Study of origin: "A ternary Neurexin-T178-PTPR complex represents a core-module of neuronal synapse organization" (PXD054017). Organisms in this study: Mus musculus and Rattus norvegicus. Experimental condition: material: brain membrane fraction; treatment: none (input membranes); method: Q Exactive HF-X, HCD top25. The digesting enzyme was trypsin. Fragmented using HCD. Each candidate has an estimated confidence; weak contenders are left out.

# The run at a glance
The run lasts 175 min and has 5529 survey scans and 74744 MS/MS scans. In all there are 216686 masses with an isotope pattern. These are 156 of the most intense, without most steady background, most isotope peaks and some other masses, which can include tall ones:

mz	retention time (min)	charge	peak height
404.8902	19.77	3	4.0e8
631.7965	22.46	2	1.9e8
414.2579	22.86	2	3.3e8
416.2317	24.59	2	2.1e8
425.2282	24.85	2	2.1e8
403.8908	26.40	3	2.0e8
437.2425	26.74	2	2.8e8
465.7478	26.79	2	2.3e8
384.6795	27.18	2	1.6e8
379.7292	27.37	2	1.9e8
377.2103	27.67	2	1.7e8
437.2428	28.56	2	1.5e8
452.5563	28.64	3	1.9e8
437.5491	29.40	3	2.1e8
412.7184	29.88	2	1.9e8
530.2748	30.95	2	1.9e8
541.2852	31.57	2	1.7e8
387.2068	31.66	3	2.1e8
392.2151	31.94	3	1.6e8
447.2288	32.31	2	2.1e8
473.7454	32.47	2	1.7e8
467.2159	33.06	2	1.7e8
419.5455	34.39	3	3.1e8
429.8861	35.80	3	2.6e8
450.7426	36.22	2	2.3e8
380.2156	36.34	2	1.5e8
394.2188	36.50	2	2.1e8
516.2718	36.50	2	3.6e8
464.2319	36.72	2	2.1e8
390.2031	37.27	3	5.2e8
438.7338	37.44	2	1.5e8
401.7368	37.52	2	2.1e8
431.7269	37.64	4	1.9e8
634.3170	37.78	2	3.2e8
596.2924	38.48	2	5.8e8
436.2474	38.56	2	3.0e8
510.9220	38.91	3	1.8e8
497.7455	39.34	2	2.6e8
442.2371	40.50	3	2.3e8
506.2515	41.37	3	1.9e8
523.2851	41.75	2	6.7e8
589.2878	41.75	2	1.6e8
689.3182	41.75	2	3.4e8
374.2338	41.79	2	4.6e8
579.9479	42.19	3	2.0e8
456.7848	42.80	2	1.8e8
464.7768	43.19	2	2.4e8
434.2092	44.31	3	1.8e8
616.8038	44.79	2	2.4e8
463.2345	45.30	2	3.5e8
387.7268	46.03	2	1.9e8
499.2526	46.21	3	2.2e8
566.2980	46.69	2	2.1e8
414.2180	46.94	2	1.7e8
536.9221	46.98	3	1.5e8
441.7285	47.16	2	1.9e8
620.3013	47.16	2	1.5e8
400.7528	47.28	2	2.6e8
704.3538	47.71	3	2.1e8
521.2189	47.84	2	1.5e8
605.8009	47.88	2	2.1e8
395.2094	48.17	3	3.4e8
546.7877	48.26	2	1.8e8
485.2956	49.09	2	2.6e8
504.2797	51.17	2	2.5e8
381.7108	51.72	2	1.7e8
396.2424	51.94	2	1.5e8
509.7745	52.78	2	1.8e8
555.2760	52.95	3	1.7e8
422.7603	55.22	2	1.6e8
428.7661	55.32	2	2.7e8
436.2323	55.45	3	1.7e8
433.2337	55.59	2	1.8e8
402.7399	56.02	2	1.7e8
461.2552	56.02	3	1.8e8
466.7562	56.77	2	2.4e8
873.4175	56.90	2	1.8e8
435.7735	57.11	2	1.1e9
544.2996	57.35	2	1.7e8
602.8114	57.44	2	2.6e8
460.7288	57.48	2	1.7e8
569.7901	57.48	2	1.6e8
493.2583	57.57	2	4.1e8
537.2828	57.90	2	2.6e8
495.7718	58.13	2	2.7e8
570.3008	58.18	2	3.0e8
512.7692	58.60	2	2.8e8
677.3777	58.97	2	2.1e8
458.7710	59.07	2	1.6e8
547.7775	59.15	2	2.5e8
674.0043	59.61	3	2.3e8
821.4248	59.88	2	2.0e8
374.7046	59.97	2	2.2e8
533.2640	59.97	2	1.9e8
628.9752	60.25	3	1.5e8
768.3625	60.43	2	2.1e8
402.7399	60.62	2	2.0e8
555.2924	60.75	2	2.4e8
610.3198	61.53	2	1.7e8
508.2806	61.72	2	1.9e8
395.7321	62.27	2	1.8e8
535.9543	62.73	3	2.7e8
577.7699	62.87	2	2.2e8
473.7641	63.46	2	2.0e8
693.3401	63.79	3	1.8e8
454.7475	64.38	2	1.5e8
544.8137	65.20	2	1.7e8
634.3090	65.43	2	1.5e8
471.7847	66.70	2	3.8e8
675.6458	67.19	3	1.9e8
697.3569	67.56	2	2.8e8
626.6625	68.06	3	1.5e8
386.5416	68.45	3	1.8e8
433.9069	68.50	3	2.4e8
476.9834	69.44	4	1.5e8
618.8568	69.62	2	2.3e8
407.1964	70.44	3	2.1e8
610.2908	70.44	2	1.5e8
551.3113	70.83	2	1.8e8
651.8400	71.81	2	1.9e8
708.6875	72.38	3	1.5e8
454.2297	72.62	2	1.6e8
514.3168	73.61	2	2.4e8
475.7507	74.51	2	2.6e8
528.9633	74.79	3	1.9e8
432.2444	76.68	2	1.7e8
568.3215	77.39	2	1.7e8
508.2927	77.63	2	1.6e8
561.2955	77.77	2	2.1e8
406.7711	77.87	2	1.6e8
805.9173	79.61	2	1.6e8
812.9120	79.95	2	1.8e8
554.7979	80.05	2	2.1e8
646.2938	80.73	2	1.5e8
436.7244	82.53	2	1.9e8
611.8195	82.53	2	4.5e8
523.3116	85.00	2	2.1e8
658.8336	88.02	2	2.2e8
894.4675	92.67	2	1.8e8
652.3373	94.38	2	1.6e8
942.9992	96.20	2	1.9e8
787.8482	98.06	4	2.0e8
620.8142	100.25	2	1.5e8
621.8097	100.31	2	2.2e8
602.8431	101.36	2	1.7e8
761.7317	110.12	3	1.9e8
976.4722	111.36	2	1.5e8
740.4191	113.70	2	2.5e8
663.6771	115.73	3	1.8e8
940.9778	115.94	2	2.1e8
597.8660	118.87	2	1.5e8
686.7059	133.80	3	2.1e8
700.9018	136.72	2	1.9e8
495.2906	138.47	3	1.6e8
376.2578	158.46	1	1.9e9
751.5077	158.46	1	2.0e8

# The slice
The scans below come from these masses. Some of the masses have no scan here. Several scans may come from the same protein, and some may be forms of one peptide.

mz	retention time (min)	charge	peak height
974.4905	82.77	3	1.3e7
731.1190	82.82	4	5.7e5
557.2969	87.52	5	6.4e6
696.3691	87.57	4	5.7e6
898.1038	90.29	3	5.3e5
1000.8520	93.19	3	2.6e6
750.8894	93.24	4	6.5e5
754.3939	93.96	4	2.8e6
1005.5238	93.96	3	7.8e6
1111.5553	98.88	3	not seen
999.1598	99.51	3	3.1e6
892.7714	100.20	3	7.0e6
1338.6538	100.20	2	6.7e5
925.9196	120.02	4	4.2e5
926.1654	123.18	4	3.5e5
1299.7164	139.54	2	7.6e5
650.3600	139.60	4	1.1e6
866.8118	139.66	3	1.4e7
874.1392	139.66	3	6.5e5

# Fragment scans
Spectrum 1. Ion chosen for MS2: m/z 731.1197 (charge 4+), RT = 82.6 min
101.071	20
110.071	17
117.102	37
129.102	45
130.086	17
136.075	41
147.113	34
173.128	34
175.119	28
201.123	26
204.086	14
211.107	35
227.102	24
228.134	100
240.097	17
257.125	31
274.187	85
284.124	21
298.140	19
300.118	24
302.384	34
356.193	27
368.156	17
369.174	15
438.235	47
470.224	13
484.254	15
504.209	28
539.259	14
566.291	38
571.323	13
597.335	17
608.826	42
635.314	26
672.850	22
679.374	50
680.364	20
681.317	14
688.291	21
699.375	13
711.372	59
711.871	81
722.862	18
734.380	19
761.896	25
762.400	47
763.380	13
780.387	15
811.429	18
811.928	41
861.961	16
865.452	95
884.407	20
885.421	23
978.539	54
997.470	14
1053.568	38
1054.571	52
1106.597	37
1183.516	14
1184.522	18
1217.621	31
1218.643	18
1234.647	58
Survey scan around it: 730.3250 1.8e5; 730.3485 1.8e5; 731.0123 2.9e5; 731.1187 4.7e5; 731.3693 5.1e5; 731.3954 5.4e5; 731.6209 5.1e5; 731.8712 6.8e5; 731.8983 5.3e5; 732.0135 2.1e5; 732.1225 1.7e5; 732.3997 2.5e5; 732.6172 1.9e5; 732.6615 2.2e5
Sequences that fit:
#1 YGPGEPSPVSETVVTPEAAPEKNPVDVR - 90%
Fragment matches: [(136.08, "imm Y"), (175.12, "y1"), (274.19, "y2"), (284.12, "PGE internal"), (298.14, "PEA internal"), (369.17, "PEAA internal"), (504.21, "b5"), (566.29, "PEKNP internal"), (688.29, "b7"), (699.38, "y6"), (711.37, "y13²⁺"), (711.87, "y13²⁺+i"), (761.90, "y14²⁺"), (811.43, "y15²⁺"), (884.41, "b9"), (1053.57, "y9"), (1106.60, "y10-H2O"), (1183.52, "b12-H2O"), (1184.52, "b12-H2O+i")]

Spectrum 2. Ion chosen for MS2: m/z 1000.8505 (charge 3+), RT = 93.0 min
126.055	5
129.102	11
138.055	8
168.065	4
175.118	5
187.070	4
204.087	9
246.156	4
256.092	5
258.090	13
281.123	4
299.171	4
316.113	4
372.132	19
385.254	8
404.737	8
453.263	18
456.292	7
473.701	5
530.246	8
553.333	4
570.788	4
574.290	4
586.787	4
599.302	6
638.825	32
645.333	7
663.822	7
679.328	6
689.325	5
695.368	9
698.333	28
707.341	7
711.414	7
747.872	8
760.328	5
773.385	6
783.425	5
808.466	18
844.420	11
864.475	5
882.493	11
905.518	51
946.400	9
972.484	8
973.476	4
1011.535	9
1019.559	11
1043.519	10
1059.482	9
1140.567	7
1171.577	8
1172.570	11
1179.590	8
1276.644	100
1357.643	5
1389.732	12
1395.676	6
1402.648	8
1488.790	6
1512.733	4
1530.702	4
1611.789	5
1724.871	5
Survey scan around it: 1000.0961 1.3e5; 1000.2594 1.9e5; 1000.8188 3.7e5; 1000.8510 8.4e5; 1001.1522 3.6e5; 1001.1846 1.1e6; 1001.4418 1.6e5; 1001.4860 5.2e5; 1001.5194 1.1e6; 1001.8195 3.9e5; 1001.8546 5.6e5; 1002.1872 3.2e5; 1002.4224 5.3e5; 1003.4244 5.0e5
Sequences that fit:
#1 ETVKPVEVEEGESVVLPC(cam)NPPPSAAPLR - 99%
Fragment matches: [(175.12, "y1"), (187.07, "EG internal"), (258.09, "PC(cam) internal"), (299.17, "y6-NH3²⁺"), (316.11, "EEG internal"), (372.13, "PC(cam)N internal"), (385.25, "y3"), (404.74, "y8²⁺"), (453.26, "y9²⁺"), (456.29, "y4"), (570.79, "b10²⁺"), (599.30, "b11²⁺"), (638.83, "y12²⁺"), (663.82, "b12²⁺"), (695.37, "y13²⁺"), (698.33, "b13-H2O²⁺"), (707.34, "b13²⁺"), (711.41, "y7"), (747.87, "b14-H2O²⁺"), (783.43, "b7"), (808.47, "y8"), (864.48, "b8-H2O"), (882.49, "b8"), (905.52, "y9"), (1011.54, "b9"), (1019.56, "y10"), (1140.57, "b10"), (1179.59, "y11"), (1276.64, "y12"), (1389.73, "y13"), (1488.79, "y14"), (1512.73, "b14")]

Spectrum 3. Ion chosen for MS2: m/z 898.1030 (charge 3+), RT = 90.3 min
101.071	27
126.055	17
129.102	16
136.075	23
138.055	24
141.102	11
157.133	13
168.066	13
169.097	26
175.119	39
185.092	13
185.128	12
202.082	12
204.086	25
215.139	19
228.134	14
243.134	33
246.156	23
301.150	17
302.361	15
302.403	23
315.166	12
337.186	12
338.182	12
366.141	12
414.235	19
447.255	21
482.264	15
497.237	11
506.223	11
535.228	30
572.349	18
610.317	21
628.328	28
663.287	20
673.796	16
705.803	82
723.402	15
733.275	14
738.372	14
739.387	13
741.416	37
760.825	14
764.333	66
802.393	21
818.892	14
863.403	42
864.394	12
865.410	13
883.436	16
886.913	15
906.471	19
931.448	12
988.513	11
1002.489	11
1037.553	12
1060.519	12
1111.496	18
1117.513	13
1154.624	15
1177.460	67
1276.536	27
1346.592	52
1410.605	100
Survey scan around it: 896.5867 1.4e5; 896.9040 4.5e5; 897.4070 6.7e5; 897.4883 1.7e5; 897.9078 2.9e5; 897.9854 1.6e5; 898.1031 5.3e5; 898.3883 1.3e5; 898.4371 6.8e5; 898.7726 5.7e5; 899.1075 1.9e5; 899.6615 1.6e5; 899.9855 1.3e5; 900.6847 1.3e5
Sequences that fit:
#1 IEQGSLILSNVQPSDTM(ox)VTQC(cam)EAR - 99%
Fragment matches: [(101.07, "imm Q"), (175.12, "y1"), (185.09, "PS internal"), (202.08, "SN internal"), (215.14, "a2"), (228.13, "VQ internal"), (243.13, "b2"), (246.16, "y2"), (301.15, "SNV internal"), (315.17, "LSN internal"), (414.24, "LSNV internal"), (497.24, "b5-H2O"), (535.23, "y4"), (610.32, "b6-H2O"), (628.33, "b6"), (663.29, "y5"), (673.80, "y12-CH4SO²⁺"), (705.80, "y12²⁺"), (723.40, "b7-H2O"), (741.42, "b7"), (760.83, "y13-H2O²⁺"), (764.33, "y6"), (863.40, "y7"), (864.39, "y7+i"), (865.41, "y7+2i"), (1037.55, "b10-H2O"), (1111.50, "y9"), (1346.59, "y12-CH4SO"), (1410.61, "y12")]

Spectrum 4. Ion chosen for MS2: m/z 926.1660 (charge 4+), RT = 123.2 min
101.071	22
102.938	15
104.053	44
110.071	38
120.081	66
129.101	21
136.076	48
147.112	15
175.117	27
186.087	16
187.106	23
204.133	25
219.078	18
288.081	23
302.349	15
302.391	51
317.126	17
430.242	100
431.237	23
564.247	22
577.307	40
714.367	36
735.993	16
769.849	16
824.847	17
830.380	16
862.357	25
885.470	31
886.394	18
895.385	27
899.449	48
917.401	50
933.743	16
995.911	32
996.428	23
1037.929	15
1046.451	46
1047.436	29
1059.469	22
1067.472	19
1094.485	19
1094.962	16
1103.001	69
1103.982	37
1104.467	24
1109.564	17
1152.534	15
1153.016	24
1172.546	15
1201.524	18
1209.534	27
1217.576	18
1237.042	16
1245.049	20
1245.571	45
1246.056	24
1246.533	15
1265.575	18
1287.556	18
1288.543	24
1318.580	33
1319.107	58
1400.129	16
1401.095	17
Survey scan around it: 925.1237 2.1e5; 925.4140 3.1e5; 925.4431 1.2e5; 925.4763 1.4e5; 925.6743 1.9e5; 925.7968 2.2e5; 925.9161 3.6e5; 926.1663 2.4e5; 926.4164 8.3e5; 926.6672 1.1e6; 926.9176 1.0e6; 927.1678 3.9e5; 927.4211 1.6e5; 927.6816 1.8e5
Sequences that fit:
#1 VSMGQN(deam)GDLYFANVLTSDNHSDYIC(cam)NAHFPGTR - 85%
#2 VSMGQ(deam)NGDLYFANVLTSDNHSDYIC(cam)NAHFPGTR - 5%
Fragment matches, assuming the first: [(101.07, "imm Q"), (104.05, "imm M"), (110.07, "imm H"), (120.08, "imm F"), (136.08, "imm Y"), (175.12, "y1"), (186.09, "GQ internal"), (187.11, "b2"), (219.08, "SM internal"), (288.08, "N(deam)GD internal"), (317.13, "MGQ internal"), (430.24, "y4"), (577.31, "y5"), (714.37, "y6"), (830.38, "y22³⁺"), (886.39, "b9-NH3"), (899.45, "y8"), (933.74, "y24³⁺"), (995.91, "y17²⁺"), (996.43, "y17²⁺+i"), (1037.93, "y18-NH3²⁺"), (1046.45, "y18²⁺"), (1059.47, "y9"), (1094.49, "y19-NH3²⁺"), (1103.00, "y19²⁺"), (1152.53, "y20²⁺"), (1172.55, "y10"), (1201.52, "y32³⁺"), (1209.53, "y21²⁺"), (1245.05, "y22²⁺"), (1245.57, "y22²⁺+i"), (1246.06, "y22²⁺+2i"), (1265.58, "b23²⁺"), (1318.58, "y23²⁺"), (1400.13, "y24²⁺")]

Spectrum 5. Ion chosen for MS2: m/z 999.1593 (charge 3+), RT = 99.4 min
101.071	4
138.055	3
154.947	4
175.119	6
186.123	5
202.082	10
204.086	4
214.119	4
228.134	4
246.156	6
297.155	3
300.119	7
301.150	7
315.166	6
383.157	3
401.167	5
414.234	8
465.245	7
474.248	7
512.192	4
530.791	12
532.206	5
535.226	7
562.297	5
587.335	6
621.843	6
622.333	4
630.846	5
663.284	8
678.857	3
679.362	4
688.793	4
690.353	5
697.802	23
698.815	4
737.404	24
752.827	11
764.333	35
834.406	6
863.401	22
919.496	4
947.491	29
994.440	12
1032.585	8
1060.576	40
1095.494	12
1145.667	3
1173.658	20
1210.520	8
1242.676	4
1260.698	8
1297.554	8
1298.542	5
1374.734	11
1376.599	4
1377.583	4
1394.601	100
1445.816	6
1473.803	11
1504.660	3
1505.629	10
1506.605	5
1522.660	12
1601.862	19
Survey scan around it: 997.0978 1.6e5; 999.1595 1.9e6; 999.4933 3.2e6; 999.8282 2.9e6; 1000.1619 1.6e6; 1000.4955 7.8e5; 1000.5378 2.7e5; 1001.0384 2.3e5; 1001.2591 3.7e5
Against scan 3, this peptide measures about 303.17 Da heavier. Shared peaks include that scan's y1, y2, y4, y5, y6 and y7.
Sequences that fit:
#1 YRIEQGSLILSNVQPSDTMVTQC(cam)EAR - 99%
Fragment matches: [(101.07, "imm Q"), (175.12, "y1"), (186.12, "NV-CO internal"), (202.08, "SN internal"), (214.12, "NV internal"), (228.13, "VQ internal"), (246.16, "y2"), (297.16, "LSN-H2O internal"), (300.12, "PSD internal"), (301.15, "SNV internal"), (315.17, "LSN internal"), (401.17, "PSDT internal"), (414.23, "LSNV internal"), (465.25, "b8-H2O²⁺"), (474.25, "b8²⁺"), (530.79, "b9²⁺"), (532.21, "PSDTM internal"), (535.23, "y4"), (562.30, "b4"), (587.34, "b10²⁺"), (621.84, "b11-H2O²⁺"), (622.33, "b11-NH3²⁺"), (630.85, "b11²⁺"), (663.28, "y5"), (679.36, "b12-NH3²⁺"), (688.79, "y12-H2O²⁺"), (690.35, "b5"), (697.80, "y12²⁺"), (737.40, "b13²⁺"), (752.83, "y13-H2O²⁺"), (764.33, "y6"), (834.41, "b7"), (863.40, "y7"), (919.50, "a8"), (947.49, "b8"), (994.44, "y8"), (1032.59, "a9"), (1060.58, "b9"), (1095.49, "y9"), (1145.67, "a10"), (1173.66, "b10"), (1210.52, "y10"), (1242.68, "b11-H2O"), (1260.70, "b11"), (1297.55, "y11"), (1298.54, "y11+i"), (1374.73, "b12"), (1376.60, "y12-H2O"), (1377.58, "y12-NH3"), (1394.60, "y12"), (1445.82, "a13"), (1473.80, "b13"), (1504.66, "y13-H2O"), (1505.63, "y13-NH3"), (1522.66, "y13"), (1601.86, "b14")]

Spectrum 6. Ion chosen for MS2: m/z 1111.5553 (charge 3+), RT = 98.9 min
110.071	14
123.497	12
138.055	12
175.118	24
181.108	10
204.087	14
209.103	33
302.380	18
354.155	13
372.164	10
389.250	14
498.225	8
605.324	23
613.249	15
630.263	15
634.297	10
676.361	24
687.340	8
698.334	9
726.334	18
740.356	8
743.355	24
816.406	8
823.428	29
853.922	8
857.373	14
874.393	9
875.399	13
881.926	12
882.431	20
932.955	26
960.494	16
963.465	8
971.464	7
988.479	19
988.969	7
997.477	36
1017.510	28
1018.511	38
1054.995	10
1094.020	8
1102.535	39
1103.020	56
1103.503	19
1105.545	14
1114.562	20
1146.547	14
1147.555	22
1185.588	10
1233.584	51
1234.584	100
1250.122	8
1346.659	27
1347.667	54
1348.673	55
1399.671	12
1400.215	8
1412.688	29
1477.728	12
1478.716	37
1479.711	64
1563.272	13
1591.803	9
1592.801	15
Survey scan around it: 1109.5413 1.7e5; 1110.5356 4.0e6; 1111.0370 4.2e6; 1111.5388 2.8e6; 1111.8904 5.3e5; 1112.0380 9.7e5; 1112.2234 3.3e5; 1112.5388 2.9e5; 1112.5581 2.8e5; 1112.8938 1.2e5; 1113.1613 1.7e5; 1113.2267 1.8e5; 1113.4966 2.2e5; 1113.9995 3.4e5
Sequences that fit:
#1 HAYYVTVEAAPYWLQKPQSHLYGPGETAR - 90%
Fragment matches: [(110.07, "imm H"), (175.12, "y1"), (181.11, "a2"), (209.10, "b2"), (354.16, "b3-H2O"), (372.16, "b3"), (634.30, "b5"), (687.34, "y7"), (698.33, "y13-NH3²⁺"), (816.41, "b7-H2O"), (963.47, "b8"), (1114.56, "y19²⁺"), (1185.59, "b20²⁺"), (1250.12, "y22²⁺"), (1412.69, "y13")]
Probably co-isolated: LDETGNLMISEGHFASETIR (2+, m/z 1110.53): y3 389.25, y5 605.32, b6 630.26, y6 676.36, b7 743.36, y7 823.43, b8 874.39, y8 960.49, y9 1017.51, y10 1146.55, y11 1233.58, y12 1346.66

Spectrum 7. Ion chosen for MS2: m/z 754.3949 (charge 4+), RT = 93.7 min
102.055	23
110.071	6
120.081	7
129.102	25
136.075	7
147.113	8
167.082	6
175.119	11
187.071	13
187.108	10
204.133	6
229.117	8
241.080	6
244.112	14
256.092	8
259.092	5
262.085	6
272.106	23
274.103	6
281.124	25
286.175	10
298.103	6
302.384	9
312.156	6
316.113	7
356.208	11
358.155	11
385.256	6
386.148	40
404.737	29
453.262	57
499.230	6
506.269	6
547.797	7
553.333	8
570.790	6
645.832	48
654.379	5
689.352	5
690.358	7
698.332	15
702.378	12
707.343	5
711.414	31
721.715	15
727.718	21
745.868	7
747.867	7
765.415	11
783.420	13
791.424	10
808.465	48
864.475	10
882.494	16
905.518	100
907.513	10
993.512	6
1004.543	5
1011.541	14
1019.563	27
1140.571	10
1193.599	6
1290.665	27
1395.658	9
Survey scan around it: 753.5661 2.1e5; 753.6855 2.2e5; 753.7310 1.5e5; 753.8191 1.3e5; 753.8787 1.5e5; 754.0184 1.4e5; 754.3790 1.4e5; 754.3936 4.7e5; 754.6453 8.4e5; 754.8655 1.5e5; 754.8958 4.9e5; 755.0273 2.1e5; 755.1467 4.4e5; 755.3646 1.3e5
Relative to scan 2, this peptide measures about 14.02 Da heavier. The peaks in common include that scan's y1, y3, y7, y8, y8²⁺, y9, y9²⁺ and y10. Moved by the same mass, divided by the ion's charge: scan 2's y11 to 1193.60, y12 to 1290.67, y12²⁺ to 645.83, y13²⁺ to 702.38.
Sequences that fit:
#1 ETVKPVEVEEGESVVLPC(pam)NPPPSAAPLR - 90%
Fragment matches: [(102.06, "a1"), (175.12, "y1"), (187.07, "EG internal"), (187.11, "SV internal"), (229.12, "VE internal"), (241.08, "EE-H2O internal"), (244.11, "PC(pam)-CO internal"), (256.09, "GES-H2O internal"), (259.09, "EE internal"), (272.11, "PC(pam) internal"), (274.10, "GES internal"), (286.18, "SVV internal"), (298.10, "EEG-H2O internal"), (312.16, "b3-H2O"), (316.11, "EEG internal"), (356.21, "y7²⁺"), (358.16, "EVE internal"), (385.26, "y3"), (386.15, "PC(pam)N internal"), (404.74, "y8²⁺"), (453.26, "y9²⁺"), (499.23, "LPC(pam)N internal"), (506.27, "b9²⁺"), (570.79, "b10²⁺"), (645.83, "y12²⁺"), (654.38, "b6"), (698.33, "b13-H2O²⁺"), (702.38, "y13²⁺"), (707.34, "b13²⁺"), (711.41, "y7"), (747.87, "b14-H2O²⁺"), (765.42, "b7-H2O"), (783.42, "b7"), (791.42, "y8-NH3"), (808.47, "y8"), (864.48, "b8-H2O"), (882.49, "b8"), (905.52, "y9"), (993.51, "b9-H2O"), (1011.54, "b9"), (1019.56, "y10"), (1140.57, "b10"), (1193.60, "y11"), (1290.67, "y12"), (1395.66, "b13-H2O")]

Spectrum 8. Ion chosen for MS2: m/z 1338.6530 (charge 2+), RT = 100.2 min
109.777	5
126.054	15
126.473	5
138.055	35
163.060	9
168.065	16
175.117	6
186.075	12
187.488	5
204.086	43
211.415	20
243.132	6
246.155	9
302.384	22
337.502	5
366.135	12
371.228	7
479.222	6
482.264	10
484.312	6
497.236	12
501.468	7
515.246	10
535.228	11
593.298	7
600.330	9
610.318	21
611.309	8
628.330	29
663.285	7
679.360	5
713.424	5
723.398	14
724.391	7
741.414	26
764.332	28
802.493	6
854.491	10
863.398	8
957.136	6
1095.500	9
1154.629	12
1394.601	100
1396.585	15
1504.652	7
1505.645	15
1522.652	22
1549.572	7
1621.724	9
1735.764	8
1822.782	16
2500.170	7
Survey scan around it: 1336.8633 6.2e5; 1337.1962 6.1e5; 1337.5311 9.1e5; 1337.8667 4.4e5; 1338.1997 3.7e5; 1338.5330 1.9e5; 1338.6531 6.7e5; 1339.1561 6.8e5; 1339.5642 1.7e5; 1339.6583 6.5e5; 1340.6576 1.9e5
Against scan 3, this peptide measures about 16.00 Da lighter. Recurring here: scan 3's b6, b7, y1, y2, y4, y5, y6 and y7. Shifted by that mass: that scan's y9 to 1095.50, y12 to 1394.60.
Sequences that fit:
#1 IEQGSLILSNVQPSDTMVTQC(cam)EAR - 99%
Fragment matches: [(175.12, "y1"), (243.13, "b2"), (246.16, "y2"), (371.23, "GSLI internal"), (497.24, "b5-H2O"), (515.25, "b5"), (535.23, "y4"), (600.33, "a6"), (610.32, "b6-H2O"), (611.31, "b6-NH3"), (628.33, "b6"), (663.29, "y5"), (713.42, "a7"), (723.40, "b7-H2O"), (724.39, "b7-NH3"), (741.41, "b7"), (764.33, "y6"), (854.49, "b8"), (863.40, "y7"), (1095.50, "y9"), (1154.63, "b11"), (1394.60, "y12"), (1504.65, "y13-H2O"), (1505.65, "y13-NH3"), (1522.65, "y13"), (1621.72, "y14"), (1735.76, "y15"), (1822.78, "y16")]

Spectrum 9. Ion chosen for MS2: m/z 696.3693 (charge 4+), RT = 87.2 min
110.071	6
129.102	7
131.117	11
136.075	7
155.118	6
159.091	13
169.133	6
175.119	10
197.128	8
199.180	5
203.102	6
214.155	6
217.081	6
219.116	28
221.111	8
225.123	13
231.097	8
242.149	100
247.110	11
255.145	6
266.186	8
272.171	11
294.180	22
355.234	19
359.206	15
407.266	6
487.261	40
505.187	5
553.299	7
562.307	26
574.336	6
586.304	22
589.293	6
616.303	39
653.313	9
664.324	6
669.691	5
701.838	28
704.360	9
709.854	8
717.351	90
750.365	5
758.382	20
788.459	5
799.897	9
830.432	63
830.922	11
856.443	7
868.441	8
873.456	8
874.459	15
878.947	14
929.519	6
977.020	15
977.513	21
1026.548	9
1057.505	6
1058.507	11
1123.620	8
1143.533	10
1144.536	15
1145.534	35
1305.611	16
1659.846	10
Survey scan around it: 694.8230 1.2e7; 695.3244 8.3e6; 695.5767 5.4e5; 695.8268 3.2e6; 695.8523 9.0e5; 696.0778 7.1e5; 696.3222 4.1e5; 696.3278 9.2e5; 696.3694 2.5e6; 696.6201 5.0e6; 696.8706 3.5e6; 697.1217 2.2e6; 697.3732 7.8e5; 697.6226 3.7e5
Sequences that fit:
#1 IQIPDEYKGHHVLEPPVITEQSPR - 99%
Fragment matches: [(110.07, "imm H"), (136.08, "imm Y"), (169.13, "PV-CO internal"), (175.12, "y1"), (197.13, "PV internal"), (203.10, "TE-CO internal"), (214.16, "a2"), (225.12, "b2-NH3"), (231.10, "TE internal"), (242.15, "b2"), (255.15, "y2-NH3"), (272.17, "y2"), (294.18, "PPV internal"), (355.23, "b3"), (359.21, "y3"), (407.27, "PPVI internal"), (487.26, "y4"), (505.19, "PDEY internal"), (553.30, "y10-H2O²⁺"), (562.31, "y10²⁺"), (586.30, "b15³⁺"), (616.30, "y5"), (717.35, "y6"), (830.43, "y7"), (878.95, "b15²⁺"), (977.02, "b17²⁺"), (977.51, "b17²⁺+i"), (1026.55, "y9"), (1659.85, "b14")]

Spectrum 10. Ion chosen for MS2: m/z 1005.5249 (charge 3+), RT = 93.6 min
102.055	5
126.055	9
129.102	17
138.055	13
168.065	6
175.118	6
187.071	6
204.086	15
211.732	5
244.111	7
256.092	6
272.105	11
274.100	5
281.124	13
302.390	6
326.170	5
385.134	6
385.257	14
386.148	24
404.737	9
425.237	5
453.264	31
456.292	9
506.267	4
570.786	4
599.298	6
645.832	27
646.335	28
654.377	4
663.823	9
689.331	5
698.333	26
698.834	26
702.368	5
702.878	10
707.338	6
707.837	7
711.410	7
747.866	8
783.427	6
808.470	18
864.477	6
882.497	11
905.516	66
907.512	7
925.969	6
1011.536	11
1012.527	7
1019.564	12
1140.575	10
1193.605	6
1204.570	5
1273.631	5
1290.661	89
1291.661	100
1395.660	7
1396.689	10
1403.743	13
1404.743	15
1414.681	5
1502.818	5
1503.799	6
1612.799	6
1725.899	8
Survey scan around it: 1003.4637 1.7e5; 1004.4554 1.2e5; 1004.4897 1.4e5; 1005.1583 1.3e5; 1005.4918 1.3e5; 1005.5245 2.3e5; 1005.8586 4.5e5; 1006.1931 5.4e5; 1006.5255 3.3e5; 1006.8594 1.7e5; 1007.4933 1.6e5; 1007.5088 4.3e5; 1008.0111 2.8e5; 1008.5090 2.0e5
The same neutral mass as scan 7, at another charge and at about the same time. Recurring here: that scan's y8²⁺, y9, y9²⁺, y10, y11, y12, y12²⁺ and y13²⁺.
Sequences that fit:
#1 ETVKPVEVEEGESVVLPC(pam)NPPPSAAPLR - 90%
Fragment matches: [(102.06, "a1"), (175.12, "y1"), (187.07, "EG internal"), (244.11, "PC(pam)-CO internal"), (256.09, "GES-H2O internal"), (272.11, "PC(pam) internal"), (274.10, "GES internal"), (326.17, "PVE internal"), (385.26, "y3"), (386.15, "PC(pam)N internal"), (404.74, "y8²⁺"), (425.24, "PVEV internal"), (453.26, "y9²⁺"), (456.29, "y4"), (506.27, "b9²⁺"), (570.79, "b10²⁺"), (599.30, "b11²⁺"), (645.83, "y12²⁺"), (646.34, "y12²⁺+i"), (654.38, "b6"), (663.82, "b12²⁺"), (698.33, "b13-H2O²⁺"), (698.83, "b13-NH3²⁺"), (702.37, "y13²⁺"), (707.34, "b13²⁺"), (707.84, "b13²⁺+i"), (711.41, "y7"), (747.87, "b14-H2O²⁺"), (783.43, "b7"), (808.47, "y8"), (864.48, "b8-H2O"), (882.50, "b8"), (905.52, "y9"), (1011.54, "b9"), (1012.53, "b9+i"), (1019.56, "y10"), (1140.58, "b10"), (1193.61, "y11"), (1273.63, "y12-NH3"), (1290.66, "y12"), (1291.66, "y12+i"), (1395.66, "b13-H2O"), (1403.74, "y13"), (1404.74, "y13+i"), (1502.82, "y14"), (1503.80, "y14+i")]

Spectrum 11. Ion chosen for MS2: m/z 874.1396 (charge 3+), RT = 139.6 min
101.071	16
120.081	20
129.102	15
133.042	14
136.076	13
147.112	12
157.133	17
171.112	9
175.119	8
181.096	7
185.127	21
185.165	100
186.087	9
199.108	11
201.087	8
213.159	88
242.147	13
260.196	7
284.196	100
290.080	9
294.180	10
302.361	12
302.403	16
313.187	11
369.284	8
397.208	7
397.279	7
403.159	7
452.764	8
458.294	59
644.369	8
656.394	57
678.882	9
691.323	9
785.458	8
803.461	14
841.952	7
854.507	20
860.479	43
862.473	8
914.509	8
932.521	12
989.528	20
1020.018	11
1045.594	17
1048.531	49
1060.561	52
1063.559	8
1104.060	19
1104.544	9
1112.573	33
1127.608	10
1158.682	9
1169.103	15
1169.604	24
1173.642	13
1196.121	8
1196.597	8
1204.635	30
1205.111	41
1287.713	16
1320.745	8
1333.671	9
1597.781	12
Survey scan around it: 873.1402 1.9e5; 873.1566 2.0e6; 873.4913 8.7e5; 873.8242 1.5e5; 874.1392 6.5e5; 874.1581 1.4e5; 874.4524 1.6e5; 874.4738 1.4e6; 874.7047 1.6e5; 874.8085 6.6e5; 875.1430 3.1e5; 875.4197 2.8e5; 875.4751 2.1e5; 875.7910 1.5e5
Sequences that fit: no reliable match

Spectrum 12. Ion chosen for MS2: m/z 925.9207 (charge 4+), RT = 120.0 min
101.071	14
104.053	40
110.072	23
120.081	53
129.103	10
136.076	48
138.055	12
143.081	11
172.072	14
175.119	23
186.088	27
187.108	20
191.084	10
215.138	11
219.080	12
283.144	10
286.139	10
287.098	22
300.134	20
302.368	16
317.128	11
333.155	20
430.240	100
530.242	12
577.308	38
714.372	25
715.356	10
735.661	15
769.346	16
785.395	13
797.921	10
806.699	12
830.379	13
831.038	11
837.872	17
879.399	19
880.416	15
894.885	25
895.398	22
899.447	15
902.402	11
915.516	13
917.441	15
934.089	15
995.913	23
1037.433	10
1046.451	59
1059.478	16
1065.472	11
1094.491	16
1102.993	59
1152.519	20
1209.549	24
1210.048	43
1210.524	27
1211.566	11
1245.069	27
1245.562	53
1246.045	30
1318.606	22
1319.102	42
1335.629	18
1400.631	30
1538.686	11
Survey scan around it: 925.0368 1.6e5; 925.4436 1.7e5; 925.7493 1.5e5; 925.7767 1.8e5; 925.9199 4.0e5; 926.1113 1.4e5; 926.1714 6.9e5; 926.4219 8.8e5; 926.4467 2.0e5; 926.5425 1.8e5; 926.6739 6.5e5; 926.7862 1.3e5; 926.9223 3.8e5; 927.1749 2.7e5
Compared with scan 4, this peptide measures about 0.98 Da lighter. Shared peaks include scan 4's y17²⁺, y18²⁺, y19²⁺, y20²⁺, y21²⁺, y22²⁺, y22³⁺ and y23²⁺.
Sequences that fit:
#1 VSMGQNGDLYFANVLTSDNHSDYIC(cam)NAHFPGTR - 99%
Fragment matches: [(101.07, "imm Q"), (104.05, "imm M"), (110.07, "imm H"), (120.08, "imm F"), (136.08, "imm Y"), (172.07, "NG internal"), (175.12, "y1"), (186.09, "GQ internal"), (187.11, "b2"), (191.08, "SM-CO internal"), (215.14, "LT internal"), (219.08, "SM internal"), (286.14, "GDL internal"), (287.10, "NGD internal"), (300.13, "b3-H2O"), (317.13, "MGQ internal"), (333.16, "FAN internal"), (430.24, "y4"), (530.24, "y9²⁺"), (577.31, "y5"), (714.37, "y6"), (735.66, "y19³⁺"), (769.35, "y13²⁺"), (785.40, "y7"), (806.70, "y21³⁺"), (830.38, "y22³⁺"), (837.87, "y14²⁺"), (879.40, "y23³⁺"), (894.89, "y15²⁺"), (895.40, "y15²⁺+i"), (899.45, "y8"), (902.40, "b9"), (995.91, "y17²⁺"), (1037.43, "y18-H2O²⁺"), (1046.45, "y18²⁺"), (1059.48, "y9"), (1065.47, "b10"), (1094.49, "y19-NH3²⁺"), (1102.99, "y19²⁺"), (1152.52, "y20²⁺"), (1209.55, "y21²⁺"), (1210.05, "y21²⁺+i"), (1245.07, "y22²⁺"), (1245.56, "y22²⁺+i"), (1246.05, "y22²⁺+2i"), (1318.61, "y23²⁺"), (1319.10, "y23²⁺+i"), (1335.63, "y11")]

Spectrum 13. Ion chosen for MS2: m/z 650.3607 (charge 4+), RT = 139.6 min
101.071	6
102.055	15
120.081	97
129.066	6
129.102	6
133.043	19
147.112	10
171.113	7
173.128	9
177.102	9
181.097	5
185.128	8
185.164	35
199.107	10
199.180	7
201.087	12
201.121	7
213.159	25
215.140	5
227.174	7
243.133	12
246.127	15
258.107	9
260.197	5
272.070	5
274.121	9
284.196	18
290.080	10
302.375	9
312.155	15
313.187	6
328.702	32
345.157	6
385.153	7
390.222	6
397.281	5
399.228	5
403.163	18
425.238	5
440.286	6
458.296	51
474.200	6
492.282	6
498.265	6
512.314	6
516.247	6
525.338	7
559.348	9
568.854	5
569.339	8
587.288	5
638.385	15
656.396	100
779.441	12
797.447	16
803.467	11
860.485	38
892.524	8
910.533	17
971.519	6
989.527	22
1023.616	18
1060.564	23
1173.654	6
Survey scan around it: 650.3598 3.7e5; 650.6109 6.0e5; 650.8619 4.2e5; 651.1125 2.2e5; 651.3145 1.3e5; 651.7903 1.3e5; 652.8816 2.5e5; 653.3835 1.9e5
Sequences that fit:
#1 LVALQGQSLILEC(cam)IAEGFPTPTIK - 99%
Fragment matches: [(101.07, "imm Q"), (102.06, "imm E"), (120.08, "imm F"), (129.10, "y1-H2O"), (133.04, "imm C(cam)"), (147.11, "y1"), (171.11, "VA internal"), (173.13, "SL-CO internal"), (181.10, "PT-H2O internal"), (185.13, "AL internal"), (185.16, "a2"), (199.11, "PT internal"), (199.18, "LI-CO internal"), (201.09, "AE internal"), (201.12, "SL internal"), (213.16, "b2"), (215.14, "TI internal"), (227.17, "LI internal"), (243.13, "LE internal"), (246.13, "C(cam)I-CO internal"), (258.11, "AEG internal"), (260.20, "y2"), (272.07, "EC(cam)-H2O internal"), (274.12, "C(cam)I internal"), (284.20, "b3"), (290.08, "EC(cam) internal"), (313.19, "ALQ internal"), (328.70, "y6²⁺"), (345.16, "C(cam)IA internal"), (385.15, "LEC(cam)-H2O internal"), (397.28, "b4"), (403.16, "LEC(cam) internal"), (440.29, "y4-H2O"), (458.30, "y4"), (474.20, "EC(cam)IA internal"), (516.25, "ILEC(cam) internal"), (525.34, "b5"), (559.35, "y5"), (638.39, "y6-H2O"), (656.40, "y6"), (779.44, "b8-H2O"), (797.45, "b8"), (803.47, "y7"), (860.49, "y8"), (892.52, "b9-H2O"), (910.53, "b9"), (971.52, "y9-H2O"), (989.53, "y9"), (1023.62, "b10"), (1060.56, "y10"), (1173.65, "y11")]

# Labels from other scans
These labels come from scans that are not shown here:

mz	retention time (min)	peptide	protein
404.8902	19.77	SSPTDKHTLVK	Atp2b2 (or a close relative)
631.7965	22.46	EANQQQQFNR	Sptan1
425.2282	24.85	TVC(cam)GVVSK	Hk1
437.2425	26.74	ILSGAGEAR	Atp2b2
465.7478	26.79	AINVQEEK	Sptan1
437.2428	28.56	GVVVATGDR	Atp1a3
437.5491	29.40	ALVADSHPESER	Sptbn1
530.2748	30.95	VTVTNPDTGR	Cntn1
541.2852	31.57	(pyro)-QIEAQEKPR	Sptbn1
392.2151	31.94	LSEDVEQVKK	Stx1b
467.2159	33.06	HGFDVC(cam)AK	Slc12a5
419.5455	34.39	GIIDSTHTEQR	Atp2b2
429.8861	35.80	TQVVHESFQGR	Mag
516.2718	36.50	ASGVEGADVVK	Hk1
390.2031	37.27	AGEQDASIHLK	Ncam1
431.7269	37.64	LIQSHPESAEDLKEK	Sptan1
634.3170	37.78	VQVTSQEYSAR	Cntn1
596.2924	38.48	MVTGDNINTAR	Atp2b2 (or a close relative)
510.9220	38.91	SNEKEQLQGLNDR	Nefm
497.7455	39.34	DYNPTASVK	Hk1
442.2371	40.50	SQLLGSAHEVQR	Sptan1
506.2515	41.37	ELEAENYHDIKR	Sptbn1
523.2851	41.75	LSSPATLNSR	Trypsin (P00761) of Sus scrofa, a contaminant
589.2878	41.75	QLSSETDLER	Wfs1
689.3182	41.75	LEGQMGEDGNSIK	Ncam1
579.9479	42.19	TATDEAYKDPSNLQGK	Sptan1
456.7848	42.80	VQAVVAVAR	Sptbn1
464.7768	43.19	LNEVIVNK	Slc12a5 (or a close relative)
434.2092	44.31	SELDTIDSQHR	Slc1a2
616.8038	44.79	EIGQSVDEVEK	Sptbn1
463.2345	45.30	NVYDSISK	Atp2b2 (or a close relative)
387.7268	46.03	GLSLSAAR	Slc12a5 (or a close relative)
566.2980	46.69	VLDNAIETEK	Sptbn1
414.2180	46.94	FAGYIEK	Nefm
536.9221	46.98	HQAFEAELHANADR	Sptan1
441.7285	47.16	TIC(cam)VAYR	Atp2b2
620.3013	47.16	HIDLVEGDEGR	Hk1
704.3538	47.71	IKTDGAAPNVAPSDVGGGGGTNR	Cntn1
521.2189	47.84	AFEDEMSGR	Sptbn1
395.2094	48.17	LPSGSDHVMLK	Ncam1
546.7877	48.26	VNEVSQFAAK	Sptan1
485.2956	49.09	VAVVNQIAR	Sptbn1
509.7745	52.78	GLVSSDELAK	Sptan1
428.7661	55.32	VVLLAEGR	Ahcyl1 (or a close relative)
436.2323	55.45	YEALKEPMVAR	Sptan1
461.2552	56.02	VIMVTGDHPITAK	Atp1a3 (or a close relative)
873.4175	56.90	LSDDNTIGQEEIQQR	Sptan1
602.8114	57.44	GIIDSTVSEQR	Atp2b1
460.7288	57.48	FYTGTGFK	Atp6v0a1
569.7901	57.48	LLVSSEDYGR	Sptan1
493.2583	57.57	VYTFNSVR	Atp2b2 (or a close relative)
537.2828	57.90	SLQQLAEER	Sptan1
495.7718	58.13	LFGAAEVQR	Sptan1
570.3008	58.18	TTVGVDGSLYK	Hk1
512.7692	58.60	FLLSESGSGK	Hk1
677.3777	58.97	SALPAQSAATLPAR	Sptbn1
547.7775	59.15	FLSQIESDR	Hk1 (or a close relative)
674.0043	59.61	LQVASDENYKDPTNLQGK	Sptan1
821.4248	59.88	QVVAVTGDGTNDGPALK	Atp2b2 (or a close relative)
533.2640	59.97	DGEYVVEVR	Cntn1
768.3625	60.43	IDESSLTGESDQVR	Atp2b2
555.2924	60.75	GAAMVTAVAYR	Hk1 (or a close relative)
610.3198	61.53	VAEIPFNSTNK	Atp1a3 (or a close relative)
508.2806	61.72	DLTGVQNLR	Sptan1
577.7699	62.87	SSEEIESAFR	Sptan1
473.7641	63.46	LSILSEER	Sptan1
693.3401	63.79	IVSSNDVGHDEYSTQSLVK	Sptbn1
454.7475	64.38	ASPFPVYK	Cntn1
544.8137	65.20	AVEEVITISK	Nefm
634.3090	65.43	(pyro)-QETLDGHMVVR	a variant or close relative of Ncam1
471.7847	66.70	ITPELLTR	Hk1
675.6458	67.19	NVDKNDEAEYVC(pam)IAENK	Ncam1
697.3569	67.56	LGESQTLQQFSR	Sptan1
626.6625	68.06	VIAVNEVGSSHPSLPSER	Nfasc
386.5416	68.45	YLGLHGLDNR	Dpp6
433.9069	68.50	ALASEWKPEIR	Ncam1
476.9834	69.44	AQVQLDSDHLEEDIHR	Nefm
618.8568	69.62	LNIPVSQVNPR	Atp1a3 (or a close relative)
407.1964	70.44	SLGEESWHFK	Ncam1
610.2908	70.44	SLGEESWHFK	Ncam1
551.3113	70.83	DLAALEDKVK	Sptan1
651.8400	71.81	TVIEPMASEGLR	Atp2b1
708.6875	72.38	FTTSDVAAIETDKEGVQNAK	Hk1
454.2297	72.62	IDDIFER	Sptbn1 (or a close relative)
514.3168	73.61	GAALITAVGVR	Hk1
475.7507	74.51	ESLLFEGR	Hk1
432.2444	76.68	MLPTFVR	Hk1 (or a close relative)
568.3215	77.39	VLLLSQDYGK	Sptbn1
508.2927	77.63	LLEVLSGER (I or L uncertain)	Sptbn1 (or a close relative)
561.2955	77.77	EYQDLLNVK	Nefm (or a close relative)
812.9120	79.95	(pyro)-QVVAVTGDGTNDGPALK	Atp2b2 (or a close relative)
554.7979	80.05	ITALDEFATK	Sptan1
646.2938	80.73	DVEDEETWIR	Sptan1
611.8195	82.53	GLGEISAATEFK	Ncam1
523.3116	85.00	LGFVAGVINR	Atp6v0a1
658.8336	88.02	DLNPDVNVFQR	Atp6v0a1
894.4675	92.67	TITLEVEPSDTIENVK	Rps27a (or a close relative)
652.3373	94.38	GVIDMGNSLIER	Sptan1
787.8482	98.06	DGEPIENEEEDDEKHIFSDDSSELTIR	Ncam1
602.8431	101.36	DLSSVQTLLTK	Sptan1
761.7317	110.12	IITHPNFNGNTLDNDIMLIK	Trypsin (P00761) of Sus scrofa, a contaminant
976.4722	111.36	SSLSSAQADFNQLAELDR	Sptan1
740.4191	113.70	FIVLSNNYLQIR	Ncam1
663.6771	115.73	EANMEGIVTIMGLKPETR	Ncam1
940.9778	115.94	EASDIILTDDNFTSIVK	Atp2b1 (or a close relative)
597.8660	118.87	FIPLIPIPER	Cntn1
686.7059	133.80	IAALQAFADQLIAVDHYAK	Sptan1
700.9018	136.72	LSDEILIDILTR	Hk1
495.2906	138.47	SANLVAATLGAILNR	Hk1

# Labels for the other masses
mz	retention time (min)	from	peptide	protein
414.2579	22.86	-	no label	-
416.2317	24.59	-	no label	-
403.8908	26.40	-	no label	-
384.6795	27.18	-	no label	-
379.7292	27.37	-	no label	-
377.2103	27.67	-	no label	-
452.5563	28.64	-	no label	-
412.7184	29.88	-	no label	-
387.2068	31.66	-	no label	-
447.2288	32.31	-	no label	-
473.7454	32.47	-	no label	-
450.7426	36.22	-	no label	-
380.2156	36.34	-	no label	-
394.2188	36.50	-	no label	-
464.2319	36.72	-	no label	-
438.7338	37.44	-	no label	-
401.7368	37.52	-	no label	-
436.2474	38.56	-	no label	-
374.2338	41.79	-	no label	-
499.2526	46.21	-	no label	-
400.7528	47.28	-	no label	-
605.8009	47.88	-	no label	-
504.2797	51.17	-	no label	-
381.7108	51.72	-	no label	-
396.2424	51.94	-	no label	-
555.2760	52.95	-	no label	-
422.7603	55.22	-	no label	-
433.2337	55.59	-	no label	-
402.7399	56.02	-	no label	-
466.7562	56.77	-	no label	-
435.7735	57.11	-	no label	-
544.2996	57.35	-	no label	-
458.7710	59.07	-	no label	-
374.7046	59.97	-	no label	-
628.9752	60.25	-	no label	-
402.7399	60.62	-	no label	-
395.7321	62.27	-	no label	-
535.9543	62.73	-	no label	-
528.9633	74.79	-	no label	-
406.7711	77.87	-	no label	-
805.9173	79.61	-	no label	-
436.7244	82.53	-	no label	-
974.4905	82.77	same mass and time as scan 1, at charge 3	YGPGEPSPVSETVVTPEAAPEKNPVDVR	a variant or close relative of L1cam
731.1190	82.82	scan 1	YGPGEPSPVSETVVTPEAAPEKNPVDVR	a variant or close relative of L1cam
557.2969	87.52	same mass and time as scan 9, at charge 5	IQIPDEYKGHHVLEPPVITEQSPR	L1cam
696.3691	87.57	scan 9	IQIPDEYKGHHVLEPPVITEQSPR	L1cam
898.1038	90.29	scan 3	IEQGSLILSNVQPSDTM(ox)VTQC(cam)EAR	a variant or close relative of L1cam
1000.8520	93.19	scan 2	ETVKPVEVEEGESVVLPC(cam)NPPPSAAPLR	a variant or close relative of L1cam
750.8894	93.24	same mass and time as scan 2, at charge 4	ETVKPVEVEEGESVVLPC(cam)NPPPSAAPLR	a variant or close relative of L1cam
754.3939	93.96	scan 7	ETVKPVEVEEGESVVLPC(pam)NPPPSAAPLR	a variant or close relative of L1cam
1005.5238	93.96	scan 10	ETVKPVEVEEGESVVLPC(pam)NPPPSAAPLR	a variant or close relative of L1cam
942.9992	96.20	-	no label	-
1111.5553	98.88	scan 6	HAYYVTVEAAPYWLQKPQSHLYGPGETAR	L1cam
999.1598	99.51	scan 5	YRIEQGSLILSNVQPSDTMVTQC(cam)EAR	a variant or close relative of L1cam
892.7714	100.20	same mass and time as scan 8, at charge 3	IEQGSLILSNVQPSDTMVTQC(cam)EAR	a variant or close relative of L1cam
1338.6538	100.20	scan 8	IEQGSLILSNVQPSDTMVTQC(cam)EAR	a variant or close relative of L1cam
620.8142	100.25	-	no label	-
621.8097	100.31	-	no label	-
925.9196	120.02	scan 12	VSMGQNGDLYFANVLTSDNHSDYIC(cam)NAHFPGTR	L1cam
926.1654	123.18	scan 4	VSMGQN(deam)GDLYFANVLTSDNHSDYIC(cam)NAHFPGTR (site uncertain)	L1cam
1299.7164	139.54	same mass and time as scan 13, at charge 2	LVALQGQSLILEC(cam)IAEGFPTPTIK	L1cam
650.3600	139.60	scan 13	LVALQGQSLILEC(cam)IAEGFPTPTIK	L1cam
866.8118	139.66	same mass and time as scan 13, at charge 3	LVALQGQSLILEC(cam)IAEGFPTPTIK	L1cam
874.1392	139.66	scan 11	no label	-
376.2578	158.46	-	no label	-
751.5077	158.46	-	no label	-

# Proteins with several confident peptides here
- Scans 1, 2, 3, 4, 5, 6, 7, 8, 9, 10, 12 and 13: 8 peptides of Neural cell adhesion molecule L1 (L1cam, P11627) or of its close relatives.